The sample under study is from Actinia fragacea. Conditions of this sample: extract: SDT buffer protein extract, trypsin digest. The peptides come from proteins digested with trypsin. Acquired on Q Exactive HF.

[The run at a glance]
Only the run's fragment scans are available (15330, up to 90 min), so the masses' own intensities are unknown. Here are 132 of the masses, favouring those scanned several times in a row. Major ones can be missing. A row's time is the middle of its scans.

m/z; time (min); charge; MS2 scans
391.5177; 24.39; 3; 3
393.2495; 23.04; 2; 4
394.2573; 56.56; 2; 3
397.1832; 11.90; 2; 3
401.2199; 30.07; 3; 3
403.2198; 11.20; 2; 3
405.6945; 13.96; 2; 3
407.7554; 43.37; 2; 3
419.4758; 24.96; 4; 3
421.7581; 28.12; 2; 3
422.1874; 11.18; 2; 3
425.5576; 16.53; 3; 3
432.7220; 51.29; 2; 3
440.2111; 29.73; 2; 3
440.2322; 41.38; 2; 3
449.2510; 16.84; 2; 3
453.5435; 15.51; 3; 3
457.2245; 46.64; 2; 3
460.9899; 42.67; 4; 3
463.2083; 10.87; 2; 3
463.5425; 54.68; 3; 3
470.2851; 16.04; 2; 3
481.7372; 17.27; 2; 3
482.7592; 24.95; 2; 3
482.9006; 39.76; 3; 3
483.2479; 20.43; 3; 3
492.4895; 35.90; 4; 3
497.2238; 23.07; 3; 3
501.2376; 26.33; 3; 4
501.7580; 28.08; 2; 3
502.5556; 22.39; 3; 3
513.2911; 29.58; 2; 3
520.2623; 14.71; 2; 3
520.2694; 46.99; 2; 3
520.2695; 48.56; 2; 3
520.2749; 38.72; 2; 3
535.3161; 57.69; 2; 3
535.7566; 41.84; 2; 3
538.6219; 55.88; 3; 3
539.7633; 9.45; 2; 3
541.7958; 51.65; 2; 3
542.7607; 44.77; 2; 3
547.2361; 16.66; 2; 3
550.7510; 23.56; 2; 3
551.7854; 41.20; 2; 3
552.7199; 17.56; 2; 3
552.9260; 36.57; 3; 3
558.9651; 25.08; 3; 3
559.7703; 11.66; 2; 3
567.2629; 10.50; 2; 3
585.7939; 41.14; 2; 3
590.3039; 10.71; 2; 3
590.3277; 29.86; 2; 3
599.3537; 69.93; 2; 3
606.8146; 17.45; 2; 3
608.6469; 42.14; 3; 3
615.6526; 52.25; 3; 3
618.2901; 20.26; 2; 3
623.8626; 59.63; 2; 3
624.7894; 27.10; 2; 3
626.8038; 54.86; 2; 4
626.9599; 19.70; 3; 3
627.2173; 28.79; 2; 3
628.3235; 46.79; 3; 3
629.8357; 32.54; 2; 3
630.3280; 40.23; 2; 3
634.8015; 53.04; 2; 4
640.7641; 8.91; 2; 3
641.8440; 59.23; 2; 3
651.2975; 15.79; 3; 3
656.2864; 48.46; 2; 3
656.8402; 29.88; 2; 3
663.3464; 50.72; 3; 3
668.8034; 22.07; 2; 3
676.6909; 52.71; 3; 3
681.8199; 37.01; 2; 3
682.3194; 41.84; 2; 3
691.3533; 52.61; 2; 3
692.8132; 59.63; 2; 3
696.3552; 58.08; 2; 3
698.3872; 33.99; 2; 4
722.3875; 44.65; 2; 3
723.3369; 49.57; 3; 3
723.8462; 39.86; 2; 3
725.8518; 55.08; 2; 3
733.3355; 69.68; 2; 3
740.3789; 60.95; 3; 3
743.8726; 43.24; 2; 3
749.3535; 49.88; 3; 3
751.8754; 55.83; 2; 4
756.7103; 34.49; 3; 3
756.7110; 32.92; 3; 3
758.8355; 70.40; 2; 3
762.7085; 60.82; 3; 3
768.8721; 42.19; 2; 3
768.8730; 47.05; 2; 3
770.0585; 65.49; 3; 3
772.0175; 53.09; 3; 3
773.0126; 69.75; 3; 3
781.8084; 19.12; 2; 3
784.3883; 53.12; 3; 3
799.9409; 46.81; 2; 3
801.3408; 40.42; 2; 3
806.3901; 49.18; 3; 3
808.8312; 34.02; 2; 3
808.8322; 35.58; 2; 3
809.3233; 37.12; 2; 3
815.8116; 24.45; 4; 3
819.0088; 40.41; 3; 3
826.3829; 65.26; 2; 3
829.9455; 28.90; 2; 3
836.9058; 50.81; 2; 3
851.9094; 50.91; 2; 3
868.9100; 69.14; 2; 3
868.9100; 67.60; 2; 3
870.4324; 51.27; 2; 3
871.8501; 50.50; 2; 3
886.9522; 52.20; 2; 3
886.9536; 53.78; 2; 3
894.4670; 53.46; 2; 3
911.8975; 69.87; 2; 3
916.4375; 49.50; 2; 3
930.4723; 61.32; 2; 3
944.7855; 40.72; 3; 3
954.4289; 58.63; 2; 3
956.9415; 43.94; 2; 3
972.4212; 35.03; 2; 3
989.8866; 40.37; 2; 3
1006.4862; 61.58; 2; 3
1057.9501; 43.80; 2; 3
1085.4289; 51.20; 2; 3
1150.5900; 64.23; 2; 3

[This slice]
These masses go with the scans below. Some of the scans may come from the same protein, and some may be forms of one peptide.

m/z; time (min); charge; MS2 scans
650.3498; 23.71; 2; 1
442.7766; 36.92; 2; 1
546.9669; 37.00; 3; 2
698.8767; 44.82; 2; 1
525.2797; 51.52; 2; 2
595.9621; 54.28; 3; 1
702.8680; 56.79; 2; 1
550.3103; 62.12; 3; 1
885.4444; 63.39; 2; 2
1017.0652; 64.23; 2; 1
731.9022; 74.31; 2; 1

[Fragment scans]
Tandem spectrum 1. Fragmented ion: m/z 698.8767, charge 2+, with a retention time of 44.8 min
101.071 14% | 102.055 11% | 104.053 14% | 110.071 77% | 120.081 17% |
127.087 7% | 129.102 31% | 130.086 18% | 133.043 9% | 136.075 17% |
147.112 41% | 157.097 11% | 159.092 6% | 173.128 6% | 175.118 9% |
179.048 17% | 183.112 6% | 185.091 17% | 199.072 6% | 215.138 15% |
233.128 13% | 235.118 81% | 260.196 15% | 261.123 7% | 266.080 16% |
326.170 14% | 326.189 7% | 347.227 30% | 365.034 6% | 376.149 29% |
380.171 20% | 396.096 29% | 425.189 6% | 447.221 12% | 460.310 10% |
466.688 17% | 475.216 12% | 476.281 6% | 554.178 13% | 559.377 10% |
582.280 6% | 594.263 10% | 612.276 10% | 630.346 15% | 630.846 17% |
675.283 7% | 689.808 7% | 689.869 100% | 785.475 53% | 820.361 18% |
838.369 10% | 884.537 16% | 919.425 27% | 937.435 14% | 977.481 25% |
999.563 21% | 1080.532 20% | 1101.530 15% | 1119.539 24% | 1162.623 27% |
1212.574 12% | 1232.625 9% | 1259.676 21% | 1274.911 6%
Peak annotations: 147.112 (y1), 260.196 (y2), 347.227 (y3), 460.310 (y4), 559.377 (y5), 785.475 (y7), 884.537 (y8), 999.563 (y9), 1162.623 (y10), 1259.676 (y11), 630.346 (y11 2+), 235.118 (b2), 612.276 (b5), 838.369 (b7), 937.435 (b8), 129.102 (y1-H2O), 130.086 (y1-NH3), 380.171 (b3-H2O), 594.263 (b5-H2O), 820.361 (b7-H2O), 919.425 (b8-H2O), 1119.539 (b10-H2O), 1232.625 (b11-H2O), 689.869 (precursor-H2O 2+), 233.128 (internal PY-CO), 261.123 (internal PY), 326.170 (internal VPE), 376.149 (internal PYD), 475.216 (internal PYDV), 102.055 (E immonium), 110.071 (H immonium), 136.075 (Y immonium), 630.846 (y11 2+ 13C)
Likeliest peptide: HPYDVPEVISLK - 99%
Source protein: Protein CutA homolog (LOC116297729, A0A6P8I2X6, Actinia tenebrosa)

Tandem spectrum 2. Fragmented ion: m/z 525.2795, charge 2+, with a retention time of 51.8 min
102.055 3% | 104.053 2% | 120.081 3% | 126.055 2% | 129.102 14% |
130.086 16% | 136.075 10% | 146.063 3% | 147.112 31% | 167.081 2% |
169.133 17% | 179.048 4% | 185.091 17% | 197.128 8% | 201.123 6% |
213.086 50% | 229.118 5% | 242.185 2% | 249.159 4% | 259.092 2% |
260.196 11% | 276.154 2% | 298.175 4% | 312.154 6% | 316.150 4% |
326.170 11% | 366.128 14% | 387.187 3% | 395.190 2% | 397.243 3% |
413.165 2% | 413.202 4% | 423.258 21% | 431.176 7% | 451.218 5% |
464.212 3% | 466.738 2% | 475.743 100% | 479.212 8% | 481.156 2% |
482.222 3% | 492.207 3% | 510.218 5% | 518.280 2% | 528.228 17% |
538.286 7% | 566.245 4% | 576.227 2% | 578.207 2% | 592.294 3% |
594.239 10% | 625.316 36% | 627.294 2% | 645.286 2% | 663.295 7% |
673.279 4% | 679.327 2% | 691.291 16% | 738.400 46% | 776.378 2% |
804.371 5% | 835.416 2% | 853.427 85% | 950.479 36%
Peak annotations: 147.112 (y1), 260.196 (y2), 423.258 (y3), 538.286 (y4), 625.316 (y5), 738.400 (y6), 853.427 (y7), 950.479 (y8), 475.743 (y8 2+), 197.128 (b2), 312.154 (b3), 627.294 (b6), 129.102 (y1-H2O), 130.086 (y1-NH3), 242.185 (y2-H2O), 835.416 (y7-H2O), 466.738 (y8-H2O 2+), 169.133 (a2), 185.091 (internal PD-CO), 201.123 (internal IS), 213.086 (internal PD), 229.118 (internal DI), 316.150 (internal DIS), 326.170 (internal PDI), 366.128 (internal SDY), 413.202 (internal PDIS), 431.176 (internal DISD), 479.212 (internal ISDY), 528.228 (internal PDISD), 691.291 (internal PDISDY), 136.075 (Y immonium)
Likeliest peptide: VPDISDYIK - 99%
Source protein: Protein CutA homolog (LOC116297729, A0A6P8I2X6, Actinia tenebrosa)

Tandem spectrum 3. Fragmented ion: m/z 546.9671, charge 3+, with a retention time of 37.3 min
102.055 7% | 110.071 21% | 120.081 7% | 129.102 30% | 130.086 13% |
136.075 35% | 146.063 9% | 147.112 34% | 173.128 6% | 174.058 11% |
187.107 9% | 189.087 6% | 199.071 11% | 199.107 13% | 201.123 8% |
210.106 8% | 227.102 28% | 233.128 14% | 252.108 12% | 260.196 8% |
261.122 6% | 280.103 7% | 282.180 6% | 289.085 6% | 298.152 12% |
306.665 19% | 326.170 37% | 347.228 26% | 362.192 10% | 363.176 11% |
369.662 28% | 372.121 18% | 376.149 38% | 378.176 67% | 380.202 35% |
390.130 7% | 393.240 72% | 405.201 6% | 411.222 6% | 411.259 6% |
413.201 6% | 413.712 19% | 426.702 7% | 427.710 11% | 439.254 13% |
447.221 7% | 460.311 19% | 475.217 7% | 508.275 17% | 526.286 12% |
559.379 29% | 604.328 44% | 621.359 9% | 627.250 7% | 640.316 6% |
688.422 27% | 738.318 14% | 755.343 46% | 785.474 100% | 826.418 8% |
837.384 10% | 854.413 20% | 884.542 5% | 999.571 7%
Relative to scan 1, this peptide measures about 242.14 Da heavier. Shared peaks include scan 1's y1, y2, y3, y4, y5, y7, y8 and y9. Moved by the same mass: scan 1's b5 to 854.413 (b7 here).
Peak annotations: 147.112 (y1), 260.196 (y2), 347.228 (y3), 460.311 (y4), 559.379 (y5), 688.422 (y6), 785.474 (y7), 393.240 (y7 2+), 884.542 (y8), 999.571 (y9), 380.202 (b3), 640.316 (b5), 755.343 (b6), 378.176 (b6 2+), 854.413 (b7), 427.710 (b7 2+), 129.102 (y1-H2O), 130.086 (y1-NH3), 362.192 (b3-H2O), 363.176 (b3-NH3), 738.318 (b6-NH3), 369.662 (b6-NH3 2+), 837.384 (b7-NH3), 826.418 (a7), 173.128 (internal IS-CO), 199.107 (internal PE-CO), 201.123 (internal IS), 227.102 (internal PE), 233.128 (internal PY-CO), 252.108 (internal NH), 261.122 (internal PY), 326.170 (internal VPE), 376.149 (internal PYD), 439.254 (internal PEVI), 475.217 (internal PYDV), 526.286 (internal PEVIS), 102.055 (E immonium), 110.071 (H immonium), 136.075 (Y immonium)
Likeliest peptide: KNHPYDVPEVISLK - 99%
Source protein: Protein CutA homolog (LOC116297729, A0A6P8I2X6, Actinia tenebrosa)

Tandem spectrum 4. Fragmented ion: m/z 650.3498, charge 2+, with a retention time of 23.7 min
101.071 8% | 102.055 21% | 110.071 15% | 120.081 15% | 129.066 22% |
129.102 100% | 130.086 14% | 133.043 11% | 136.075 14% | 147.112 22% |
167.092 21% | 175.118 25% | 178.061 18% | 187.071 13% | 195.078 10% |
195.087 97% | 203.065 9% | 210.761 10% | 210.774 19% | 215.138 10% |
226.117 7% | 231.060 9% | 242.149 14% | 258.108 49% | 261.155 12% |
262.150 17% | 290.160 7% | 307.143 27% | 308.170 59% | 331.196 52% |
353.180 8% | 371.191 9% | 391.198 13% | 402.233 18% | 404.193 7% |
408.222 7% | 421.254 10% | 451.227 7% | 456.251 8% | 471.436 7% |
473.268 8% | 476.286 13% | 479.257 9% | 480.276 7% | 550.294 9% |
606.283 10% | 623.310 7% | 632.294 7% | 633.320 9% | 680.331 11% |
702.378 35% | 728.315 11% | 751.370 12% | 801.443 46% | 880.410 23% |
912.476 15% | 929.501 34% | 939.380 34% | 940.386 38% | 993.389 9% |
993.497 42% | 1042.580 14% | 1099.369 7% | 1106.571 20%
Peak annotations: 147.112 (y1), 331.196 (y3), 402.233 (y4), 473.268 (y5), 702.378 (y7), 801.443 (y8), 929.501 (y9), 1042.580 (y10), 129.066 (b2), 258.108 (b3), 371.191 (b4), 129.102 (y1-H2O), 130.086 (y1-NH3), 912.476 (y9-NH3), 353.180 (b4-H2O), 101.071 (a2), 102.055 (E immonium)
Likeliest peptide: AGELQVTQAAPSK - 99%
Source protein: Splicing factor 3B subunit 1 (LOC116293217, A0A6P8HJB8, Actinia tenebrosa)

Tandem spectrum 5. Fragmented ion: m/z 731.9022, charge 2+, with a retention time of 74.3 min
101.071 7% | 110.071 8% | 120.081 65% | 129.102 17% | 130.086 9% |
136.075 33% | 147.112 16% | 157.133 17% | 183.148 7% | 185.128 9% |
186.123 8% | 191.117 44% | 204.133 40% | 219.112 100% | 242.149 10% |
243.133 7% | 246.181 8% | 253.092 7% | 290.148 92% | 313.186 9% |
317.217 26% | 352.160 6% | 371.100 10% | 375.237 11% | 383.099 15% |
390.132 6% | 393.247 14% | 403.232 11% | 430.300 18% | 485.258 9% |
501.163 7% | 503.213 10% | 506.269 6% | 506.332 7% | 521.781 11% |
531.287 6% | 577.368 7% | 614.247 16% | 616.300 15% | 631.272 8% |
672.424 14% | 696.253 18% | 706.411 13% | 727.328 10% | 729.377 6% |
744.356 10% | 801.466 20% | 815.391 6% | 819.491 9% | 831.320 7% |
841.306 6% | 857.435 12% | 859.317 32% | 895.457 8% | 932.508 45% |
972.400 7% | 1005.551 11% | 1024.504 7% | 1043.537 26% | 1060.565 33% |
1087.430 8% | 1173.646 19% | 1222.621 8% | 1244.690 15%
Peak annotations: 147.112 (y1), 204.133 (y2), 317.217 (y3), 430.300 (y4), 672.424 (y6), 801.466 (y7), 932.508 (y8), 1060.565 (y9), 1173.646 (y10), 1244.690 (y11), 219.112 (b2), 290.148 (b3), 403.232 (b4), 531.287 (b5), 129.102 (y1-H2O), 130.086 (y1-NH3), 186.123 (y2-H2O), 1043.537 (y9-NH3), 521.781 (y9-H2O 2+), 191.117 (a2), 375.237 (a4), 157.133 (internal AL-CO), 185.128 (internal AL), 242.149 (internal LQ), 243.133 (internal EL), 313.186 (internal ALQ), 390.132 (internal MEE), 485.258 (internal EELL), 503.213 (internal MEEL), 101.071 (Q immonium), 120.081 (F immonium)
Likeliest peptide: FAALQMEELLIGK - 99%
Source protein: Uncharacterized protein LOC116298201 (LOC116298201, A0A6P8I1M4, Actinia tenebrosa)

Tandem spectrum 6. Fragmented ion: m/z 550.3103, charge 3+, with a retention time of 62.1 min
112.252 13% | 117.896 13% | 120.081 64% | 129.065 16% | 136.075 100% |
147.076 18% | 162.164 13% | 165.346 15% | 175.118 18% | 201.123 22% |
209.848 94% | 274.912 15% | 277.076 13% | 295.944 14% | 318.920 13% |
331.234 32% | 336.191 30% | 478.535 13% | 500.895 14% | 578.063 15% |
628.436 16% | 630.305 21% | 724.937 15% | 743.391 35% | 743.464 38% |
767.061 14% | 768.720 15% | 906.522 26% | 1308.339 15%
Peak annotations: none made
Likeliest peptide: unassigned

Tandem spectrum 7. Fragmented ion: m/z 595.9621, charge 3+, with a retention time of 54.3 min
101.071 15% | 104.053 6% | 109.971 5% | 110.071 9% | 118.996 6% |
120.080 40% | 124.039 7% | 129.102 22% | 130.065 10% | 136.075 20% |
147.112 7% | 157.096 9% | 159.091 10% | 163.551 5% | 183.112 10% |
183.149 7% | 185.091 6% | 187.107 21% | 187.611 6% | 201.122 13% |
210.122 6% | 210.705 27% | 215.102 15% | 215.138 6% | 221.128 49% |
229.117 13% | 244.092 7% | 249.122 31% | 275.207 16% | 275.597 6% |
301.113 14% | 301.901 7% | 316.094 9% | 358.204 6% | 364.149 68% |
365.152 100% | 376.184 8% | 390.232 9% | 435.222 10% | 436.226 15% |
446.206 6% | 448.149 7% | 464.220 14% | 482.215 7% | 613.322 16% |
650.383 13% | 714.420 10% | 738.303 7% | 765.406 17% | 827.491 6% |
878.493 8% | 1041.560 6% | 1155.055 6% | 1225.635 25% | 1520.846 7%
Peak annotations: 147.112 (y1), 275.207 (y2), 390.232 (y3), 650.383 (y5), 765.406 (y6), 878.493 (y7), 1041.560 (y8), 1225.635 (y10), 613.322 (y10 2+), 229.117 (b2), 129.102 (y1-H2O), 187.107 (y3-NH3 2+), 201.122 (a2), 301.113 (internal DQG), 376.184 (internal LDF), 448.149 (internal DQGM[Oxidation]), 101.071 (Q immonium), 104.053 (M immonium), 120.080 (F immonium), 136.075 (Y immonium)
Likeliest peptide: IDQGM[Oxidation]PSYLDFLDKK - 99%
Source protein: Protein CutA homolog (LOC116297729, A0A6P8I2X6, Actinia tenebrosa)

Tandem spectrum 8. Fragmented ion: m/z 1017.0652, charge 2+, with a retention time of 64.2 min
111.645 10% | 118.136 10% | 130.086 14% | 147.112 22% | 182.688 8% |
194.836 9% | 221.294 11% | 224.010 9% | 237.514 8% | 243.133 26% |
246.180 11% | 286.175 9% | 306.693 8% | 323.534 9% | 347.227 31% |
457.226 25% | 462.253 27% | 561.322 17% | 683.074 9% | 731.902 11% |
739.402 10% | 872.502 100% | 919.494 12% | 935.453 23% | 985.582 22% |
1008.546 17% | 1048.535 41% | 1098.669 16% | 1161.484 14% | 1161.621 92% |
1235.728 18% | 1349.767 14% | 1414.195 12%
Peak annotations: 147.112 (y1), 246.180 (y2), 347.227 (y3), 462.253 (y4), 561.322 (y5), 872.502 (y8), 985.582 (y9), 1098.669 (y10), 1235.728 (y11), 1349.767 (y12), 243.133 (b2), 457.226 (b4), 935.453 (b8), 1048.535 (b9), 1161.621 (b10), 130.086 (y1-NH3), 1008.546 (precursor-NH3 2+)
Likeliest peptide: IEVDVQNHLIPTLVDTVK - 99%
Source protein: Uncharacterized protein LOC116295292 (LOC116295292, A0A6P8HU51, Actinia tenebrosa)

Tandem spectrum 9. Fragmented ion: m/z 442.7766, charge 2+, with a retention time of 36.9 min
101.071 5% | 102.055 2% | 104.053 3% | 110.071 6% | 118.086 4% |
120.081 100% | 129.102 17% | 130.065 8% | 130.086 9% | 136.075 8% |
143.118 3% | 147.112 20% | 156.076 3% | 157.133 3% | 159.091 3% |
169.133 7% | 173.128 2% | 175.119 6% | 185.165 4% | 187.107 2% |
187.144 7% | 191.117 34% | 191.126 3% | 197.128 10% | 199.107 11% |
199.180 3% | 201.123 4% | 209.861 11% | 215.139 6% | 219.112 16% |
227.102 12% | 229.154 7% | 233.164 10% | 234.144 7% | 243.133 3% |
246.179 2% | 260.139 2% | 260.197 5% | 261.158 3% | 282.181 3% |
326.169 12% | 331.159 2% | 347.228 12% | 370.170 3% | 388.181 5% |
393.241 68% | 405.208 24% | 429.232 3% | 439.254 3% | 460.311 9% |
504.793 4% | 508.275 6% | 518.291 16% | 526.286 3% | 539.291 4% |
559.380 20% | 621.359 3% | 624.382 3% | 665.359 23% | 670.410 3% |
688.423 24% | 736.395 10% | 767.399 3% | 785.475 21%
Compared with scan 1, this peptide measures about 512.20 Da lighter. Shared peaks include scan 1's y1, y2, y3, y4, y5 and y7. Shifted by that mass: that scan's b7 to 326.169 (b3 here).
Peak annotations: 147.112 (y1), 260.197 (y2), 347.228 (y3), 460.311 (y4), 559.380 (y5), 688.423 (y6), 785.475 (y7), 393.241 (y7 2+), 197.128 (b2), 326.169 (b3), 129.102 (y1-H2O), 130.086 (y1-NH3), 670.410 (y6-H2O), 169.133 (a2), 429.232 (internal EVIS), 439.254 (internal PEVI), 526.286 (internal PEVIS), 102.055 (E immonium)
Likeliest peptide: VPEVISLK - 99%
Source protein: Protein CutA homolog (LOC116297729, A0A6P8I2X6, Actinia tenebrosa)

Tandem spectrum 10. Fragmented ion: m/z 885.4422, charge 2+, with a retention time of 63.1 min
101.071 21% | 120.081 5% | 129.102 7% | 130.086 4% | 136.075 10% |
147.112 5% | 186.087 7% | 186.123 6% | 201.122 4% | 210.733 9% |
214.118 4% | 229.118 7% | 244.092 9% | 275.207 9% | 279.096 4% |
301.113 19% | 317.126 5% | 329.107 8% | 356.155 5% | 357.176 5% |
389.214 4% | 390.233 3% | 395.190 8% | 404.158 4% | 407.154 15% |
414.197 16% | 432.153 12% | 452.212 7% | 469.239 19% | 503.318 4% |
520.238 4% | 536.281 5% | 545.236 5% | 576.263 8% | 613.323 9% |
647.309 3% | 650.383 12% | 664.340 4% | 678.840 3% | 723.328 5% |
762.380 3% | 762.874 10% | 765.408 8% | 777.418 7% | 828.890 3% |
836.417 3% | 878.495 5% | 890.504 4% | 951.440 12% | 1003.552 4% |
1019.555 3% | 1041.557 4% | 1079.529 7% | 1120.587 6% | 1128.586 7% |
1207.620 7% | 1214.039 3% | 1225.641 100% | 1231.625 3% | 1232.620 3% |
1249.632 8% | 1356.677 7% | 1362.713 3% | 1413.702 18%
Compared with scan 7, this peptide measures about 15.99 Da lighter. The peaks in common include that scan's y2, y3, y5, y6, y7, y8, y10 and y10 2+.
Peak annotations: 147.112 (y1), 275.207 (y2), 390.233 (y3), 503.318 (y4), 650.383 (y5), 765.408 (y6), 878.495 (y7), 1041.557 (y8), 1128.586 (y9), 1225.641 (y10), 613.323 (y10 2+), 1356.677 (y11), 678.840 (y11 2+), 1413.702 (y12), 828.890 (y14 2+), 229.118 (b2), 357.176 (b3), 414.197 (b4), 545.236 (b5), 129.102 (y1-H2O), 130.086 (y1-NH3), 1207.620 (y10-H2O), 762.380 (y13-H2O 2+), 762.874 (y13-NH3 2+), 201.122 (a2), 186.087 (internal QG), 244.092 (internal DQ), 301.113 (internal DQG), 317.126 (internal QGM), 432.153 (internal DQGM), 576.263 (internal PSYLD), 723.328 (internal PSYLDF), 101.071 (Q immonium), 120.081 (F immonium), 136.075 (Y immonium)
Likeliest peptide: IDQGMPSYLDFLDKK - 99%
Source protein: Protein CutA homolog (LOC116297729, A0A6P8I2X6, Actinia tenebrosa)

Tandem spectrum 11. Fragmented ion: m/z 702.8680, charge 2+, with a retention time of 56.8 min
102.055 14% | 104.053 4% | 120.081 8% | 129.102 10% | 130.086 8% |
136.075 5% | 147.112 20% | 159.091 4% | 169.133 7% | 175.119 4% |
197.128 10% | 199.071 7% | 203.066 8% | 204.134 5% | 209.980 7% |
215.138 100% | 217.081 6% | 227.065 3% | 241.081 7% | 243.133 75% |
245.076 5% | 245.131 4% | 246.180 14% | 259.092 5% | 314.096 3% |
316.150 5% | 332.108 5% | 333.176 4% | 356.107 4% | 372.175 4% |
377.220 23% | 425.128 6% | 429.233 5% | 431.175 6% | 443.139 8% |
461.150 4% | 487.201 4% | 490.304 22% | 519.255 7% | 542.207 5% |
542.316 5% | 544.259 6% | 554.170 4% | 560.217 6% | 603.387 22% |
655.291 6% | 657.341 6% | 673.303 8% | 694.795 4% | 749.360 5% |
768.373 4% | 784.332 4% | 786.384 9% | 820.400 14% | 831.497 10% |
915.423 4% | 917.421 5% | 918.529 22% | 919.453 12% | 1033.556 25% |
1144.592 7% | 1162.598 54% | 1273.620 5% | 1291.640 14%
Peak annotations: 147.112 (y1), 246.180 (y2), 377.220 (y3), 490.304 (y4), 603.387 (y5), 831.497 (y7), 918.529 (y8), 1033.556 (y9), 1162.598 (y10), 1291.640 (y11), 243.133 (b2), 372.175 (b3), 487.201 (b4), 915.423 (b8), 129.102 (y1-H2O), 130.086 (y1-NH3), 1144.592 (y10-H2O), 1273.620 (y11-H2O), 784.332 (b7-H2O), 215.138 (a2), 199.071 (internal SE-H2O), 203.066 (internal DS), 217.081 (internal SE), 227.065 (internal ED-H2O), 241.081 (internal EE-H2O), 245.076 (internal ED), 245.131 (internal LM), 259.092 (internal EE), 314.096 (internal EDS-H2O), 316.150 (internal SEV), 332.108 (internal EDS), 429.233 (internal SEVL), 431.175 (internal DSEV), 461.150 (internal EEDS), 102.055 (E immonium), 104.053 (M immonium)
Likeliest peptide: LEEDSEVLLMVK - 99%
Source protein: Protein CutA homolog (LOC116297729, A0A6P8I2X6, Actinia tenebrosa)

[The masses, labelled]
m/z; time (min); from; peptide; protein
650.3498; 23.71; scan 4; AGELQVTQAAPSK; Splicing factor 3B subunit 1 (A0A6P8HJB8)
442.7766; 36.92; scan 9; VPEVISLK; Protein CutA homolog (A0A6P8I2X6)
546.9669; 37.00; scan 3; KNHPYDVPEVISLK; Protein CutA homolog (A0A6P8I2X6)
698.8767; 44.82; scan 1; HPYDVPEVISLK; Protein CutA homolog (A0A6P8I2X6)
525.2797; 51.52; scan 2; VPDISDYIK; Protein CutA homolog (A0A6P8I2X6)
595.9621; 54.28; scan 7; IDQGM[Oxidation]PSYLDFLDKK; Protein CutA homolog (A0A6P8I2X6)
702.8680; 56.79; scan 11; LEEDSEVLLMVK; Protein CutA homolog (A0A6P8I2X6)
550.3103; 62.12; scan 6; no label; -
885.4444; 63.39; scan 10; IDQGMPSYLDFLDKK; Protein CutA homolog (A0A6P8I2X6)
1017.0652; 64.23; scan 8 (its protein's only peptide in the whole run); IEVDVQNHLIPTLVDTVK; Uncharacterized protein LOC116295292 (A0A6P8HU51) (rests on one peptide)
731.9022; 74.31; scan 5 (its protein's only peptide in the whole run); FAALQMEELLIGK; Uncharacterized protein LOC116298201 (A0A6P8I1M4) (rests on one peptide)

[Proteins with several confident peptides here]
- Scans 1, 2, 3, 7, 9, 10 and 11: 6 peptides of Protein CutA homolog (LOC116297729, A0A6P8I2X6, Actinia tenebrosa). These scans cover residues 78-89 and 95-132 of its 139 residues.